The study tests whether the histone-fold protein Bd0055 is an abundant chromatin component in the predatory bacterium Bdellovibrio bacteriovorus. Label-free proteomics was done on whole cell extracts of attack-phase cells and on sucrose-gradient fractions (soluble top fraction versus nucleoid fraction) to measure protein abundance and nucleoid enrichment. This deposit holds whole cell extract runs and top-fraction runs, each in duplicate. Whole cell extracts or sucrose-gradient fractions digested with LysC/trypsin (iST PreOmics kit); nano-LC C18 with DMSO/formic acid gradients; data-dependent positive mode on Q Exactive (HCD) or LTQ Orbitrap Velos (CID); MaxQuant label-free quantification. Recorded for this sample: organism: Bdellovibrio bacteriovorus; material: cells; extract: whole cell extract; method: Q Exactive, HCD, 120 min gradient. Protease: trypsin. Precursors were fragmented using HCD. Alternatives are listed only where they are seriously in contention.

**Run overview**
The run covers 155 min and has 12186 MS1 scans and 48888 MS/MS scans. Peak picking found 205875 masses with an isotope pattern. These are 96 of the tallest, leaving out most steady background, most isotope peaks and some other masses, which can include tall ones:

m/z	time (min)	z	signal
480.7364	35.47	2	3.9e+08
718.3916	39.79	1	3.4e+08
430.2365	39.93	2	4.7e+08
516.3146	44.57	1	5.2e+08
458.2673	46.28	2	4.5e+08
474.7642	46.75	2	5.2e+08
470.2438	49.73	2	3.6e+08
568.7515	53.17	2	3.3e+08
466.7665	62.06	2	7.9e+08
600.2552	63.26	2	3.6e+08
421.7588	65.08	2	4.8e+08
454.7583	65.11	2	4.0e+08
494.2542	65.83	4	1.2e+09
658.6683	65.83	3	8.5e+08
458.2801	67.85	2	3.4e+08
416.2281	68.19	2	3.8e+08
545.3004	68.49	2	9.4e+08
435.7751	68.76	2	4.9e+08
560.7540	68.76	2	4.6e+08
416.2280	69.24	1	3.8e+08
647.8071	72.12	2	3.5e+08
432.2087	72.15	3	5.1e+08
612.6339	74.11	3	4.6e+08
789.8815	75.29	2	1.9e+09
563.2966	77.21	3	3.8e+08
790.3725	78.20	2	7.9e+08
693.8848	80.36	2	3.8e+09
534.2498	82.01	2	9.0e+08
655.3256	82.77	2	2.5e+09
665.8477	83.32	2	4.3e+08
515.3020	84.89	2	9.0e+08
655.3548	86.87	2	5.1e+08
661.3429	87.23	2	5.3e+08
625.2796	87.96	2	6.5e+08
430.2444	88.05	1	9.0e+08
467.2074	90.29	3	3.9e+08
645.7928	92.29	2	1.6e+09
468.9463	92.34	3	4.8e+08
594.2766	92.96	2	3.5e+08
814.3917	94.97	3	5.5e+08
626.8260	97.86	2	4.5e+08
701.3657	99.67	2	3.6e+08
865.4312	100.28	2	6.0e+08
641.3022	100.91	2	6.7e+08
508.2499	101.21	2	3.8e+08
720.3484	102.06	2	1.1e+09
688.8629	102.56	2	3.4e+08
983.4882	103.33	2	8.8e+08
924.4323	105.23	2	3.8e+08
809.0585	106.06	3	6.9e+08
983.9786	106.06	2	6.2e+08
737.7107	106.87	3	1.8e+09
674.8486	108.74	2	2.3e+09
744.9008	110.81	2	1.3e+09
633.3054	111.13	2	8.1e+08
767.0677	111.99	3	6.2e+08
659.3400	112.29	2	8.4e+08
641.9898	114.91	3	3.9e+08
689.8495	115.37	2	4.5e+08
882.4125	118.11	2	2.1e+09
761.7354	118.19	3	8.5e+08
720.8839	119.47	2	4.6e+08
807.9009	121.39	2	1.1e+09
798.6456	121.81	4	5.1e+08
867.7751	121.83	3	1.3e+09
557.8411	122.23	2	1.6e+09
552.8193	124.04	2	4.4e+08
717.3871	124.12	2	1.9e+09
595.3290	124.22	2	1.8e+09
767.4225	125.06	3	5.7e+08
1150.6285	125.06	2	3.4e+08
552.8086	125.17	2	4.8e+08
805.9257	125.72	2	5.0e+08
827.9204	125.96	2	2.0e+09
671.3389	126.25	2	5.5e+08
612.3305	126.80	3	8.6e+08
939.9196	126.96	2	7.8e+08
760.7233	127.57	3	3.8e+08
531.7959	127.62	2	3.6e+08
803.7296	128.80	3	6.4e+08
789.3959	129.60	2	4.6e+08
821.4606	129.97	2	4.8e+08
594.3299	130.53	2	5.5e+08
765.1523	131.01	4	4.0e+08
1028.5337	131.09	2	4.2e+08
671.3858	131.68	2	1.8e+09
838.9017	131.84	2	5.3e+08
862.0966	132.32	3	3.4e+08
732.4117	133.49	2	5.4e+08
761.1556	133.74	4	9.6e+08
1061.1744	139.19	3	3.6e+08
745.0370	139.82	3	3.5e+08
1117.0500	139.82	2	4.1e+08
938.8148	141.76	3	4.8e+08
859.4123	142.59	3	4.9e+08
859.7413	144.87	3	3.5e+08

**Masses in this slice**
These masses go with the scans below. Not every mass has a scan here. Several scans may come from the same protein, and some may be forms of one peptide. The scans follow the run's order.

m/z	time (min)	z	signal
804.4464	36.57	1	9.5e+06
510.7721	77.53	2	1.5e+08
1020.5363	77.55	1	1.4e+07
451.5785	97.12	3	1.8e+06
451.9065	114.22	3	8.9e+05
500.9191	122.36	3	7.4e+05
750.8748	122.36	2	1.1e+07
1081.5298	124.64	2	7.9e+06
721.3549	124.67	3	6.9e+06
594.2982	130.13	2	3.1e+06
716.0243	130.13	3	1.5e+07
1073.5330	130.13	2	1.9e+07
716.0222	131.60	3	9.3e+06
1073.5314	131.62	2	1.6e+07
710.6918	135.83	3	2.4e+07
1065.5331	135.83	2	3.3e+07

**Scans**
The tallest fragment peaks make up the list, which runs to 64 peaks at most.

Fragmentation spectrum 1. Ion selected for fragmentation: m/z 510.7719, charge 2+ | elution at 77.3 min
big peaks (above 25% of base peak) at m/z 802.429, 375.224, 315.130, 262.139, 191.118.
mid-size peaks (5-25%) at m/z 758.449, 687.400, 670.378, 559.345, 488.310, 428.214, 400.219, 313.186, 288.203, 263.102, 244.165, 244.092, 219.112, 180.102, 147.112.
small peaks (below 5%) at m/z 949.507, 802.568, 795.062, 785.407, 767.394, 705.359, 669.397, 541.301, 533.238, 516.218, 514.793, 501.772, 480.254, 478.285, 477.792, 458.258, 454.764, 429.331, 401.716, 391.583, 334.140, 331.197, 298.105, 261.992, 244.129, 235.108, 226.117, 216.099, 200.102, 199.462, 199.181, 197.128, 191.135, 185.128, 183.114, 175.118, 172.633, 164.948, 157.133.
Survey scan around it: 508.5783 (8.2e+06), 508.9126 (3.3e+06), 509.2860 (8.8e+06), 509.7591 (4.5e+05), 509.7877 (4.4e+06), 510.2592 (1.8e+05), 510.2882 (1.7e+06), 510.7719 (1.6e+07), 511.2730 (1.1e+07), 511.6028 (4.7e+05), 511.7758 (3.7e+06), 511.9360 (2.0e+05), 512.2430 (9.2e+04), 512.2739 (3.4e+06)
Peaks accounted for: y1+ = 147.11, int. AI-CO = 157.13, int. AI = 185.13, a2+ = 191.12, int. QA = 200.10, int. DQ-CO = 216.10, b2+ = 219.11, int. FD-CO = 235.11, int. DQ = 244.09, y2-H2O+ = 244.13, y2+ = 262.14, int. FD = 263.10, int. QAI = 313.19, int. DQA = 315.13, b3+ = 334.14, y3+ = 375.22, y7++ = 401.72, int. DQAI = 428.21, y4+ = 488.31, prec-H2O++ = 501.77, b5+ = 533.24, y5+ = 559.35, y6-H2O+ = 669.40, y6-NH3+ = 670.38, y6+ = 687.40, y7-NH3+ = 785.41, y7+ = 802.43, y8+ = 949.51
Candidate peptides:
1. AFDQAIIDK - 99%
Source protein: N-acetyltransferase domain-containing protein (Bd2465, Q6MKD4)

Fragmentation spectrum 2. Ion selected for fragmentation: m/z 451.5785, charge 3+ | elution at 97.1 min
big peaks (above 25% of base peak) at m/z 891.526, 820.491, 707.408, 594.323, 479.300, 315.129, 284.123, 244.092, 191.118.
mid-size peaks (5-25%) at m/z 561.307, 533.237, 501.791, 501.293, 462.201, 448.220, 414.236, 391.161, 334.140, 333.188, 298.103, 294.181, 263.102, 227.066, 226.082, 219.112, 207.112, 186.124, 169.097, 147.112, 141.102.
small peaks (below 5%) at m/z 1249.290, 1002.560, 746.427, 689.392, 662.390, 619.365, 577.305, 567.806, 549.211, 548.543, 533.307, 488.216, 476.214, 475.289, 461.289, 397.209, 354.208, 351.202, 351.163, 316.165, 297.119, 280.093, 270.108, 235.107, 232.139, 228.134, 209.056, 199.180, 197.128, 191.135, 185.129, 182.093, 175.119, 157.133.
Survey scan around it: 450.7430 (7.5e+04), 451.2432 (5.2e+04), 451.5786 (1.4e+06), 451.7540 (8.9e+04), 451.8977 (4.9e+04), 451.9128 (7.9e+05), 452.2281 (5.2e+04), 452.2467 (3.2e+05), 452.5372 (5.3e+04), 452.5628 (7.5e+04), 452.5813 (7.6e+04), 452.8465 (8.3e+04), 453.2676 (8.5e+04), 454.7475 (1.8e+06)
Against scan 1, the neutral mass is about 332.18 Da heavier. Shared peaks include scan 1's b2+, b3+, b5+ and y1+. Shifted by that mass, divided by the ion's charge: scan 1's y2+ to 594.32 (y4+ here), y3+ to 707.41 (y5+ here), y4+ to 820.49 (y6+ here), y5+ to 891.53 (y7+ here), y7++ to 567.81 (y9++ here).
Peaks accounted for: y1+ = 147.11, int. AI-CO = 157.13, int. AI = 185.13, a2+ = 191.12, b2+ = 219.11, int. FD-CO = 235.11, int. DQ = 244.09, int. FD = 263.10, y2+ = 294.18, int. DQA = 315.13, b3+ = 334.14, y5++ = 354.21, int. FDQ = 391.16, int. IDK[Carbamidomethyl] = 414.24, int. DK[Carbamidomethyl]F = 448.22, y3-H2O+ = 461.29, b4+ = 462.20, y3+ = 479.30, y8-H2O++ = 501.29, y8-NH3++ = 501.79, b5+ = 533.24, y9++ = 567.81, y4-NH3+ = 577.31, y4+ = 594.32, y5-H2O+ = 689.39, y5+ = 707.41, y6+ = 820.49, y7+ = 891.53, y8-NH3+ = 1002.56
Candidate peptides:
1. AFDQAIIDK[Carbamidomethyl]FK - 70%
Source protein: N-acetyltransferase domain-containing protein (Bd2465, Q6MKD4), if the peptide is right

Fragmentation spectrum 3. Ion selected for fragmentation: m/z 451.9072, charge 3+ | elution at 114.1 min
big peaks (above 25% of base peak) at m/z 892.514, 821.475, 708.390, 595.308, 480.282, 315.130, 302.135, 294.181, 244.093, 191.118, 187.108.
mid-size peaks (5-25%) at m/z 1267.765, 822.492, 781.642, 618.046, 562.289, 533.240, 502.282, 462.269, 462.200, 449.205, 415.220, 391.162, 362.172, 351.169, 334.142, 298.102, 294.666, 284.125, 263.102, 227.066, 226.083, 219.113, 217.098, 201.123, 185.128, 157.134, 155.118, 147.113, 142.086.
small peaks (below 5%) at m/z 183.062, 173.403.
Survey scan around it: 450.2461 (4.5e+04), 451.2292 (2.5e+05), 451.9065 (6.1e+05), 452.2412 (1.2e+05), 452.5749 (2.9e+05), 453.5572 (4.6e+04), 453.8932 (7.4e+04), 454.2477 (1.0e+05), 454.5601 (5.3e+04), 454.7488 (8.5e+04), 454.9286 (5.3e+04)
Compared with scan 1, the neutral mass is about 333.17 Da heavier. Shared peaks include that scan's b2+, b3+, b5+ and y1+. Moved by the same mass: that scan's y2+ to 595.31 (y4+ here), y3+ to 708.39 (y5+ here), y4+ to 821.48 (y6+ here), y5+ to 892.51 (y7+ here).
Peaks accounted for: y1+ = 147.11, int. AI-CO = 157.13, int. AI = 185.13, a2+ = 191.12, b2+ = 219.11, int. DQ = 244.09, int. FD = 263.10, y2+ = 294.18, int. DK[Carboxymethyl] = 302.14, int. DQA = 315.13, b3+ = 334.14, int. FDQ = 391.16, int. IDK[Carboxymethyl] = 415.22, int. DK[Carboxymethyl]F = 449.21, b4+ = 462.20, y3-H2O+ = 462.27, y3+ = 480.28, y8-NH3++ = 502.28, b5+ = 533.24, int. IDK[Carboxymethyl]F = 562.29, y4+ = 595.31, y5+ = 708.39, y6+ = 821.48, y7+ = 892.51
Candidate peptides:
1. AFDQAIIDK[Carboxymethyl]FK - 75%
Source protein: N-acetyltransferase domain-containing protein (Bd2465, Q6MKD4), if the peptide is right

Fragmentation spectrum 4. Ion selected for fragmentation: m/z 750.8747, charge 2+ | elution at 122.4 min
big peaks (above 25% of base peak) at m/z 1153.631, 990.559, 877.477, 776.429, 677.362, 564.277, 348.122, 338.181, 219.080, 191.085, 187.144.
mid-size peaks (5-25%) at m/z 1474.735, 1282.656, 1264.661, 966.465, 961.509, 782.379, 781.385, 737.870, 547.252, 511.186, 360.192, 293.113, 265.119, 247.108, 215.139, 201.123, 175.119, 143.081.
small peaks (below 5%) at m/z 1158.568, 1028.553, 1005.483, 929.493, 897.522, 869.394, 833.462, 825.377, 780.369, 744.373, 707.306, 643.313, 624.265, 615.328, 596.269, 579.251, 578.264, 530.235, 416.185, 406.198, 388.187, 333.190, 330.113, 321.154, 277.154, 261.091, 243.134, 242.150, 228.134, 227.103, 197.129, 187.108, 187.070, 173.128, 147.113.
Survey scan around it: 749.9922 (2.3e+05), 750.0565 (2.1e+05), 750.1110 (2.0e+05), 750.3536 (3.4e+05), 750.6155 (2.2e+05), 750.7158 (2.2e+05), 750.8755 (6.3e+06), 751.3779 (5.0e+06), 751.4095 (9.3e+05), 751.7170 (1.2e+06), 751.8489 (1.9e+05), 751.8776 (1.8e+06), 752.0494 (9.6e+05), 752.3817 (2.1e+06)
Peaks accounted for: int. TV-CO = 173.13, y1+ = 175.12, int. LT-CO = 187.14, a2+ = 191.09, int. LT-H2O = 197.13, int. TV = 201.12, int. LT = 215.14, b2+ = 219.08, int. PE = 227.10, int. ME = 261.09, int. EY-CO = 265.12, int. YL = 277.15, int. EY = 293.11, y2-NH3+ = 321.15, b3-H2O+ = 330.11, y2+ = 338.18, b3+ = 348.12, int. EYL-H2O = 388.19, int. EYL = 406.20, b4+ = 511.19, y4-NH3+ = 547.25, y4+ = 564.28, b5+ = 624.27, y5+ = 677.36, b6-H2O+ = 707.31, y6+ = 776.43, y7+ = 877.48, y8+ = 990.56, y9+ = 1153.63, y10-H2O+ = 1264.66, y10+ = 1282.66
Candidate peptides:
1. SMEYLTVIPEYR - 99%
Source protein: N-acetyltransferase domain-containing protein (Bd2465, Q6MKD4)

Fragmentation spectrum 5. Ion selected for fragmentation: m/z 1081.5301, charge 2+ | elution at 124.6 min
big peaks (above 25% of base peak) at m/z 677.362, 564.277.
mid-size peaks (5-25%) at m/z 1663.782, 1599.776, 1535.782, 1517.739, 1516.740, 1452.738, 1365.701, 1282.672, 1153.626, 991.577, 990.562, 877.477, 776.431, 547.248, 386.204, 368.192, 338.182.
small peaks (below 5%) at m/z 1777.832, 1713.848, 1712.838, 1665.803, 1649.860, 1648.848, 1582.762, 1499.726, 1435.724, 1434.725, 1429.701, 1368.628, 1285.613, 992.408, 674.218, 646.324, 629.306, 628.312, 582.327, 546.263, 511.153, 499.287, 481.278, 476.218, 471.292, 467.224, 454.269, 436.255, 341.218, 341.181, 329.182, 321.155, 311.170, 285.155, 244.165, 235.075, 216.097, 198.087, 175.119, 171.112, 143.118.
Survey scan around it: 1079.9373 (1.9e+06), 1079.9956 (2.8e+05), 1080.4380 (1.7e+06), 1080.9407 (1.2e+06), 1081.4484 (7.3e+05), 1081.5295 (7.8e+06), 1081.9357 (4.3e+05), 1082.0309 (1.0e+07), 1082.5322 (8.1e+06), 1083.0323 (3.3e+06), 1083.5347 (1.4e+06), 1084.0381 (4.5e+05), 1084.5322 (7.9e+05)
Compared with scan 4, the neutral mass is about 661.31 Da heavier. Recurring here: scan 4's y2+, y4+, y5+, y6+, y7+, y8+, y9+ and y10+.
Peaks accounted for: a2+ = 143.12, b2+ = 171.11, y1+ = 175.12, int. NT-H2O = 198.09, int. NT = 216.10, int. M[Oxidation]S = 235.08, b3+ = 285.16, int. INT-H2O = 311.17, y2-NH3+ = 321.16, int. INT = 329.18, y2+ = 338.18, b4-H2O+ = 368.19, b4+ = 386.20, y3+ = 467.22, a5+ = 471.29, int. NTLM[Oxidation] = 476.22, b5-H2O+ = 481.28, b5+ = 499.29, int. M[Oxidation]SM[Oxidation]E = 511.15, y4-H2O+ = 546.26, y4-NH3+ = 547.25, y4+ = 564.28, b6-CH4SO+ = 582.33, b6-H2O+ = 628.31, b6+ = 646.32, y5+ = 677.36, y6+ = 776.43, y7+ = 877.48, y8+ = 990.56, b9-NH3+ = 992.41, y9+ = 1153.63, y10+ = 1282.67, y11-CH4SO+ = 1365.70, b12-H2O+ = 1368.63, y11+ = 1429.70, y12-CH4SO+ = 1452.74, y12+ = 1516.74, y12+ 13C = 1517.74, y13-CH4SO+ = 1599.78, y13+ = 1663.78
Candidate peptides:
1. GINTLM[Oxidation]SM[Oxidation]EYLTVIPEYR - 99%
Source protein: N-acetyltransferase domain-containing protein (Bd2465, Q6MKD4)

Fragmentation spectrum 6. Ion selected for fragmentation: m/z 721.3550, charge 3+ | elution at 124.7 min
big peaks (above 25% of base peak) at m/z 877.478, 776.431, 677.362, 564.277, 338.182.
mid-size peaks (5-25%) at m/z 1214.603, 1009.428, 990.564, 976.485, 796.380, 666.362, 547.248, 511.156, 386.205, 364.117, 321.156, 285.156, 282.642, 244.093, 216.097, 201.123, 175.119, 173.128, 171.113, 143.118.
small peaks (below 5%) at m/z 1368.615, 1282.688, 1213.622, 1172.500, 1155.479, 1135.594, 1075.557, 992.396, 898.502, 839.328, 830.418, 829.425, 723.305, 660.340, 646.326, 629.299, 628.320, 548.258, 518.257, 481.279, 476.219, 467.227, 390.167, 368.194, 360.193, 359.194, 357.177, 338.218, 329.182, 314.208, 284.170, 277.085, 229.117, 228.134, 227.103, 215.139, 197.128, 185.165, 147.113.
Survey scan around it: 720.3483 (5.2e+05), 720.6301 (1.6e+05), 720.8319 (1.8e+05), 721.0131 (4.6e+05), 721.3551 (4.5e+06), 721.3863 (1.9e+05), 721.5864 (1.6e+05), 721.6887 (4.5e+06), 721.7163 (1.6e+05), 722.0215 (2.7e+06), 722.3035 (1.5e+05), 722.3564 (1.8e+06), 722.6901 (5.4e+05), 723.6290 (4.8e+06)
Same neutral mass as scan 5, in a different charge state and at about the same time. The peaks in common include that scan's y1+, y2+, y3+, y4+, y5+, y6+, y7+ and y8+.
Peaks accounted for: a2+ = 143.12, b2+ = 171.11, int. TV-CO = 173.13, y1+ = 175.12, int. TL-H2O = 197.13, int. TV = 201.12, int. TL = 215.14, int. NT = 216.10, int. PE = 227.10, int. IN = 228.13, int. M[Oxidation]E = 277.09, y4++ = 282.64, b3+ = 285.16, int. LTV = 314.21, y2-NH3+ = 321.16, int. INT = 329.18, y2+ = 338.18, int. SM[Oxidation]E = 364.12, b4-H2O+ = 368.19, b4+ = 386.21, int. PEY = 390.17, y3+ = 467.23, int. NTLM[Oxidation] = 476.22, b5-H2O+ = 481.28, int. M[Oxidation]SM[Oxidation]E = 511.16, y4-NH3+ = 547.25, y4+ = 564.28, b6-H2O+ = 628.32, b6-NH3+ = 629.30, b6+ = 646.33, y5-NH3+ = 660.34, y5+ = 677.36, y6+ = 776.43, y7+ = 877.48, y8+ = 990.56, b9-NH3+ = 992.40, b9+ = 1009.43, b10-NH3+ = 1155.48, b10+ = 1172.50, b12-H2O+ = 1368.62
Candidate peptides:
1. GINTLM[Oxidation]SM[Oxidation]EYLTVIPEYR - 99%
Source protein: N-acetyltransferase domain-containing protein (Bd2465, Q6MKD4)

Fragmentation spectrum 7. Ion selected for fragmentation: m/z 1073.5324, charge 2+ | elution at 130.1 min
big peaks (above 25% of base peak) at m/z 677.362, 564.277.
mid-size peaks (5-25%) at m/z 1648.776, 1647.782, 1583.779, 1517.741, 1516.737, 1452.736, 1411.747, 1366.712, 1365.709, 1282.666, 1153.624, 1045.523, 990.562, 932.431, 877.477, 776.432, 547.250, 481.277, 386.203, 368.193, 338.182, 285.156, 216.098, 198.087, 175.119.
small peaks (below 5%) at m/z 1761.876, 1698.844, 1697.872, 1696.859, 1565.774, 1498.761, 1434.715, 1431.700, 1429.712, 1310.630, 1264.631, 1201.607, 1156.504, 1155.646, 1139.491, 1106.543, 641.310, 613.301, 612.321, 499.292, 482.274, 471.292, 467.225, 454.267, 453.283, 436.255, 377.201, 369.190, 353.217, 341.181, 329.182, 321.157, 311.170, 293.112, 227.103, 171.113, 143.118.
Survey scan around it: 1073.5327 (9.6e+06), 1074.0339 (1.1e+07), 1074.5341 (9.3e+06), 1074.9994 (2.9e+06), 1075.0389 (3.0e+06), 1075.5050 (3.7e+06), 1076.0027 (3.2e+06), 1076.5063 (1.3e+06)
Against scan 6, the neutral mass is about 15.99 Da lighter. Shared peaks include scan 6's y1+, y2+, y3+, y4+, y5+, y6+, y7+ and y8+. Shifted by that mass: that scan's b10+ to 1156.50.
Peaks accounted for: a2+ = 143.12, b2+ = 171.11, y1+ = 175.12, int. NT-H2O = 198.09, int. NT = 216.10, int. PE = 227.10, b3+ = 285.16, int. EY = 293.11, int. INT-H2O = 311.17, y2-NH3+ = 321.16, int. INT = 329.18, y2+ = 338.18, b4-H2O+ = 368.19, b4+ = 386.20, y3+ = 467.23, a5+ = 471.29, b5-H2O+ = 481.28, b5+ = 499.29, y4-NH3+ = 547.25, y4+ = 564.28, b6-H2O+ = 612.32, b6-NH3+ = 613.30, y5+ = 677.36, y6+ = 776.43, y7+ = 877.48, y8+ = 990.56, y9+ = 1153.62, b10+ = 1156.50, y10+ = 1282.67, y11-CH4SO+ = 1365.71, y11-CH4SO+ 13C = 1366.71, y11+ = 1429.71, y12-CH4SO+ = 1452.74, y12+ = 1516.74, y12+ 13C = 1517.74, y13-CH4SO+ = 1583.78, y13+ = 1647.78, y13+ 13C = 1648.78, y14-CH4SO+ = 1696.86, y14-CH4SO+ 13C = 1697.87
Candidate peptides:
1. GINTLMSM[Oxidation]EYLTVIPEYR - 99%
Source protein: N-acetyltransferase domain-containing protein (Bd2465, Q6MKD4)

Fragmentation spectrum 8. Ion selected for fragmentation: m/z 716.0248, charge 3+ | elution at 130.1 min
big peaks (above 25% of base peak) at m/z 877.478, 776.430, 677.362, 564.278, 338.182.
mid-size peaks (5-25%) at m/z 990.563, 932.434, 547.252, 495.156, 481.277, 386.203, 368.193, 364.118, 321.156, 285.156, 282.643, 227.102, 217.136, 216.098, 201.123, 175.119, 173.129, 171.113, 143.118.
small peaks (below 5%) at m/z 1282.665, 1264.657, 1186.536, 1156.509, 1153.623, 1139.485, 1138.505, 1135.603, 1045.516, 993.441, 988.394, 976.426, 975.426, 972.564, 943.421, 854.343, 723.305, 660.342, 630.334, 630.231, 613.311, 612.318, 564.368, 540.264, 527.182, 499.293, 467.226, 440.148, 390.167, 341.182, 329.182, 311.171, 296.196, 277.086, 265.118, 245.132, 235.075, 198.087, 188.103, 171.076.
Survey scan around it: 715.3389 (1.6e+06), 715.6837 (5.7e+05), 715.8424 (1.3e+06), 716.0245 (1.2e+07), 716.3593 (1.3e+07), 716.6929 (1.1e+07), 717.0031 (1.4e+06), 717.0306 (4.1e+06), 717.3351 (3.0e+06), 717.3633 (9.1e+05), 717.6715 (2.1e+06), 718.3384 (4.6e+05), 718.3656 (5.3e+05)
The same neutral mass as scan 7, in a different charge state and at about the same time. The peaks in common include that scan's y3+, y4+, y5+, y6+, y7+, y8+, y9+ and y10+.
Peaks accounted for: a2+ = 143.12, b2+ = 171.11, int. TV-CO = 173.13, y1+ = 175.12, int. NT-CO = 188.10, int. NT-H2O = 198.09, int. TV = 201.12, int. NT = 216.10, int. LM-CO = 217.14, int. PE = 227.10, int. SM[Oxidation] = 235.08, int. LM = 245.13, int. M[Oxidation]E = 277.09, y4++ = 282.64, b3+ = 285.16, int. INT-H2O = 311.17, y2-NH3+ = 321.16, int. INT = 329.18, y2+ = 338.18, int. SM[Oxidation]E = 364.12, b4-H2O+ = 368.19, b4+ = 386.20, int. PEY = 390.17, int. M[Oxidation]EY = 440.15, y3+ = 467.23, b5-H2O+ = 481.28, int. MSM[Oxidation]E = 495.16, b5+ = 499.29, int. SM[Oxidation]EY = 527.18, y4-NH3+ = 547.25, y4+ = 564.28, b6-H2O+ = 612.32, b6+ = 630.33, y5-NH3+ = 660.34, y5+ = 677.36, y6+ = 776.43, y7+ = 877.48, b9-H2O+ = 975.43, b9-H2O+ 13C = 976.43, y8+ = 990.56, b9+ = 993.44, y9-H2O+ = 1135.60, b10-NH3+ = 1139.49, y9+ = 1153.62, b10+ = 1156.51, y10-H2O+ = 1264.66, y10+ = 1282.67
Candidate peptides:
1. GINTLMSM[Oxidation]EYLTVIPEYR - 95%
Source protein: N-acetyltransferase domain-containing protein (Bd2465, Q6MKD4)

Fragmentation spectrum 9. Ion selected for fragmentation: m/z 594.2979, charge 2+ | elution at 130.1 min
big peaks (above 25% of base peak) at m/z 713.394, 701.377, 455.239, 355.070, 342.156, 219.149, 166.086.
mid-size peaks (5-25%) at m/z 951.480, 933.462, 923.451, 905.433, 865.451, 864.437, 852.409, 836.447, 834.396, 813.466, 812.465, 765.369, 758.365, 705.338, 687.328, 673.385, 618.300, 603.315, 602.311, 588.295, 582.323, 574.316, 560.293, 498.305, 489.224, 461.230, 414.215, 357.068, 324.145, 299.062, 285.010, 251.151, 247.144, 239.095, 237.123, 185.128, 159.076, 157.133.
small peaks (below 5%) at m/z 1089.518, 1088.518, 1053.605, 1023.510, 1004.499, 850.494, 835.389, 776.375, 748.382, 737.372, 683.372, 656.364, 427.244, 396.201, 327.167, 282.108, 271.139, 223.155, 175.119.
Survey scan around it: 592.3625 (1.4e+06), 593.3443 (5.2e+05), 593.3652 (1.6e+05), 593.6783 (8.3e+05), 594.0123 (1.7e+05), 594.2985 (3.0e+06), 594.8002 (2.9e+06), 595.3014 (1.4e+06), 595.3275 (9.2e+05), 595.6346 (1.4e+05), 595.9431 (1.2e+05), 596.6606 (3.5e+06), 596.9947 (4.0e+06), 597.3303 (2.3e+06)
Peaks accounted for: y1+ = 166.09, a2+ = 219.15, y2+ = 237.12, b2+ = 247.14, int. GFH = 342.16, int. HLY = 414.22, int. GFHL = 455.24, int. FGFH = 489.22, b5+ = 588.30, a6+ = 673.39, b6-H2O+ = 683.37, b6+ = 701.38, y6+ = 737.37, a7+ = 836.45, b7+ = 864.44, y8-H2O+ = 923.45, b8-H2O+ = 933.46, b8+ = 951.48, b9-H2O+ = 1004.50, y9+ = 1088.52, y9+ 13C = 1089.52
Candidate peptides:
1. VFGFHLYSAF - 99%
Source protein: N-acetyltransferase domain-containing protein (Bd2465, Q6MKD4)

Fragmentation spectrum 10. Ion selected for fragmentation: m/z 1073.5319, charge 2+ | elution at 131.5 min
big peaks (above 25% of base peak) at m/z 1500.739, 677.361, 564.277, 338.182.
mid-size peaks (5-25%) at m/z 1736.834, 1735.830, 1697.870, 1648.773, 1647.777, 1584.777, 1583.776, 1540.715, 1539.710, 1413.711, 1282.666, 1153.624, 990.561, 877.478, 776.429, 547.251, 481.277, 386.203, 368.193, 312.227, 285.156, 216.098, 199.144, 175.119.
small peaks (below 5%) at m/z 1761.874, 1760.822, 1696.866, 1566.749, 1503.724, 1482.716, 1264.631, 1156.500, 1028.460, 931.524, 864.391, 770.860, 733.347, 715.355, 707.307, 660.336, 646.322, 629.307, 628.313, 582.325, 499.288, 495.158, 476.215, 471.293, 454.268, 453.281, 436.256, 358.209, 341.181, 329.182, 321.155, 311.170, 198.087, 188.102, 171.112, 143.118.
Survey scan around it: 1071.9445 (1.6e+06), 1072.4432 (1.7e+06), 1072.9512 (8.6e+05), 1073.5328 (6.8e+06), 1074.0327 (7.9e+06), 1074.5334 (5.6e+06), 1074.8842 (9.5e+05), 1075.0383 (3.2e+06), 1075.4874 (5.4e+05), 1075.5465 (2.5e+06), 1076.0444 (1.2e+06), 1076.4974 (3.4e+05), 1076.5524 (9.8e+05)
Same precursor as scan 7. A modification may sit on another residue here, which would move the fragments between the two sites. Shared peaks include that scan's y4+, y5+, y6+, y7+, y8+, y9+, y10+ and y13+.
Peaks accounted for: a2+ = 143.12, b2+ = 171.11, y1+ = 175.12, int. NT-CO = 188.10, int. NT-H2O = 198.09, int. NT = 216.10, b3+ = 285.16, int. INT-H2O = 311.17, y2-NH3+ = 321.16, int. INT = 329.18, y2+ = 338.18, a4+ = 358.21, b4-H2O+ = 368.19, b4+ = 386.20, a5+ = 471.29, int. NTLM[Oxidation] = 476.22, b5-H2O+ = 481.28, int. M[Oxidation]SME = 495.16, b5+ = 499.29, y4-NH3+ = 547.25, y4+ = 564.28, b6-CH4SO+ = 582.33, b6-H2O+ = 628.31, b6+ = 646.32, y5-NH3+ = 660.34, y5+ = 677.36, b7+ = 733.35, y6+ = 776.43, b8+ = 864.39, y7+ = 877.48, y8+ = 990.56, y9+ = 1153.62, b10+ = 1156.50, y10+ = 1282.67, y11+ = 1413.71, y12-H2O+ = 1482.72, y12+ = 1500.74, y13-CH4SO+ = 1583.78, y13-CH4SO+ 13C = 1584.78, y13+ = 1647.78, y13+ 13C = 1648.77, y14-CH4SO+ = 1696.87, y14-CH4SO+ 13C = 1697.87
Candidate peptides:
1. GINTLM[Oxidation]SMEYLTVIPEYR - 99%
Source protein: N-acetyltransferase domain-containing protein (Bd2465, Q6MKD4)
Looks chimeric with: VVLVPVPWEVTTSYGEGASR (2+), giving b2+ = 199.14, b3+ = 312.23, y10+ = 1028.46, y14+ = 1539.71, y16+ = 1735.83

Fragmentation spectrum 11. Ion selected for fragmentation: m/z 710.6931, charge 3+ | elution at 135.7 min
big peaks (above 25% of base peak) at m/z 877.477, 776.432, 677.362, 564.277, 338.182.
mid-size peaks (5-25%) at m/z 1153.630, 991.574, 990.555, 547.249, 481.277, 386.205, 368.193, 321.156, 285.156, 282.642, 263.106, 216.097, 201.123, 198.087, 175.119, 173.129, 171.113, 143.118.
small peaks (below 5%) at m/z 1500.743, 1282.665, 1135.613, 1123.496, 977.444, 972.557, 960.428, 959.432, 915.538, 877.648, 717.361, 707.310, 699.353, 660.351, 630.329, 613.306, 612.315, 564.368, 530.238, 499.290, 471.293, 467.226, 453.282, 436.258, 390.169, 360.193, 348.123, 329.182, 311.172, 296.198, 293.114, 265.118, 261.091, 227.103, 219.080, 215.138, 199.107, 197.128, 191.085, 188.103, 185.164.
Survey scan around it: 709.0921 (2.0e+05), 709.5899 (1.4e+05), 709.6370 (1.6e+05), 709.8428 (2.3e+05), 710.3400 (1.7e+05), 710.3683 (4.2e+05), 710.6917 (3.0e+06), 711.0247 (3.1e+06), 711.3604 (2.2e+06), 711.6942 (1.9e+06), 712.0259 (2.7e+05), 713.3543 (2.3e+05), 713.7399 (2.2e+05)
Compared with scan 10, the neutral mass is about 15.99 Da lighter. Recurring here: that scan's y4+, y5+, y6+, y7+, y8+, y9+, y10+ and y12+. Shifted by that mass: that scan's b6+ to 630.33, b7+ to 717.36.
Peaks accounted for: a2+ = 143.12, b2+ = 171.11, int. TV-CO = 173.13, y1+ = 175.12, int. NT-CO = 188.10, int. MS-CO = 191.09, int. TL-H2O = 197.13, int. NT-H2O = 198.09, int. PE-CO = 199.11, int. TV = 201.12, int. TL = 215.14, int. NT = 216.10, int. MS = 219.08, int. PE = 227.10, int. ME = 261.09, int. EY-CO = 265.12, y4++ = 282.64, b3+ = 285.16, int. EY = 293.11, int. INT-H2O = 311.17, y2-NH3+ = 321.16, int. INT = 329.18, y2+ = 338.18, int. SME = 348.12, b4-H2O+ = 368.19, b4+ = 386.21, int. PEY = 390.17, y3+ = 467.23, a5+ = 471.29, b5-H2O+ = 481.28, b5+ = 499.29, y4-NH3+ = 547.25, y4+ = 564.28, b6-H2O+ = 612.32, b6-NH3+ = 613.31, b6+ = 630.33, y5+ = 677.36, b7-H2O+ = 699.35, b7+ = 717.36, y6+ = 776.43, y7+ = 877.48, b9-H2O+ = 959.43, y8-H2O+ = 972.56, b9+ = 977.44, y8+ = 990.56, y9-H2O+ = 1135.61, y9+ = 1153.63, y10+ = 1282.67, y12+ = 1500.74
Candidate peptides:
1. GINTLMSMEYLTVIPEYR - 99%
Source protein: N-acetyltransferase domain-containing protein (Bd2465, Q6MKD4)

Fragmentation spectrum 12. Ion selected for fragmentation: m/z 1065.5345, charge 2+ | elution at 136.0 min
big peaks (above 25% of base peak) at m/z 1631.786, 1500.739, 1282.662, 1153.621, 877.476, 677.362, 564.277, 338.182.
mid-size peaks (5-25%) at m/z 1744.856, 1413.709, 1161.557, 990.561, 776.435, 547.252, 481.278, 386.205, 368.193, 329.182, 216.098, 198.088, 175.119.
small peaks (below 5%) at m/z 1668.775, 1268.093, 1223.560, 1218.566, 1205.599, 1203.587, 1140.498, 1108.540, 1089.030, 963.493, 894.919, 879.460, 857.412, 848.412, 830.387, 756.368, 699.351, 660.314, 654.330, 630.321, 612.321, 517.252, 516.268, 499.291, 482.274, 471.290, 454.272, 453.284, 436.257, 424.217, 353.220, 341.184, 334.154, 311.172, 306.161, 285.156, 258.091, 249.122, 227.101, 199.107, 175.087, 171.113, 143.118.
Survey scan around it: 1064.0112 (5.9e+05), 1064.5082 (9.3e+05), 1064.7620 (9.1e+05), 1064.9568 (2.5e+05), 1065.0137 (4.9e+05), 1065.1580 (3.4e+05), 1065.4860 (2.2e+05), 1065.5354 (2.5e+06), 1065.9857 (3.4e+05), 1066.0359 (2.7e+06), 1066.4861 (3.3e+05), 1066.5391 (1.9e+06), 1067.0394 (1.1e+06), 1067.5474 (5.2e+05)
Same neutral mass as scan 11, in a different charge state and at about the same time. Recurring here: that scan's y4+, y5+, y6+, y7+, y8+, y9+, y10+ and y12+.
Peaks accounted for: a2+ = 143.12, b2+ = 171.11, y1+ = 175.12, int. NT-H2O = 198.09, int. PE-CO = 199.11, int. NT = 216.10, int. PE = 227.10, b3+ = 285.16, int. INT-H2O = 311.17, int. INT = 329.18, y2+ = 338.18, b4-H2O+ = 368.19, b4+ = 386.21, a5+ = 471.29, b5-H2O+ = 481.28, b5+ = 499.29, y4-NH3+ = 547.25, y4+ = 564.28, b6-H2O+ = 612.32, b6+ = 630.32, y5+ = 677.36, b7-H2O+ = 699.35, y6+ = 776.44, b8-H2O+ = 830.39, b8+ = 848.41, y7+ = 877.48, y8+ = 990.56, b10+ = 1140.50, y9+ = 1153.62, y10+ = 1282.66, y11+ = 1413.71, y12+ = 1500.74, y13+ = 1631.79, y14+ = 1744.86
Candidate peptides:
1. GINTLMSMEYLTVIPEYR - 99%
Source protein: N-acetyltransferase domain-containing protein (Bd2465, Q6MKD4)

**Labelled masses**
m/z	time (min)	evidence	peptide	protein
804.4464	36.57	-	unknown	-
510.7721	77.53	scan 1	AFDQAIIDK	N-acetyltransferase domain-containing protein (Q6MKD4)
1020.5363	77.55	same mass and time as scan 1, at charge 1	AFDQAIIDK	N-acetyltransferase domain-containing protein (Q6MKD4)
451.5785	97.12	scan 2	AFDQAIIDK[Carbamidomethyl]FK (uncertain)	N-acetyltransferase domain-containing protein (Q6MKD4), if the peptide is right
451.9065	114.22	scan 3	AFDQAIIDK[Carboxymethyl]FK (uncertain)	N-acetyltransferase domain-containing protein (Q6MKD4), if the peptide is right
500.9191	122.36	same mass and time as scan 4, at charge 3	SMEYLTVIPEYR	N-acetyltransferase domain-containing protein (Q6MKD4)
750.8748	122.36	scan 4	SMEYLTVIPEYR	N-acetyltransferase domain-containing protein (Q6MKD4)
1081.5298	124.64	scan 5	GINTLM[Oxidation]SM[Oxidation]EYLTVIPEYR	N-acetyltransferase domain-containing protein (Q6MKD4)
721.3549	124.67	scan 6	GINTLM[Oxidation]SM[Oxidation]EYLTVIPEYR	N-acetyltransferase domain-containing protein (Q6MKD4)
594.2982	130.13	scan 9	VFGFHLYSAF	N-acetyltransferase domain-containing protein (Q6MKD4)
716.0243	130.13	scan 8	GINTLMSM[Oxidation]EYLTVIPEYR	N-acetyltransferase domain-containing protein (Q6MKD4)
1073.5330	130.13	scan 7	GINTLMSM[Oxidation]EYLTVIPEYR	N-acetyltransferase domain-containing protein (Q6MKD4)
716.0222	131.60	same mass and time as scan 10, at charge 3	GINTLM[Oxidation]SMEYLTVIPEYR	N-acetyltransferase domain-containing protein (Q6MKD4)
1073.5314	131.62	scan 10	GINTLM[Oxidation]SMEYLTVIPEYR	N-acetyltransferase domain-containing protein (Q6MKD4)
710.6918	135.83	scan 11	GINTLMSMEYLTVIPEYR	N-acetyltransferase domain-containing protein (Q6MKD4)
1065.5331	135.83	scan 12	GINTLMSMEYLTVIPEYR	N-acetyltransferase domain-containing protein (Q6MKD4)

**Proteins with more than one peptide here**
- Scans 1, 4, 5, 6, 7, 8, 9, 10, 11 and 12: 4 peptides of N-acetyltransferase domain-containing protein (Bd2465, Q6MKD4). These scans cover residues 64-73, 88-96 and 101-118 of its 225 residues. Scans 2 and 3 may belong here too.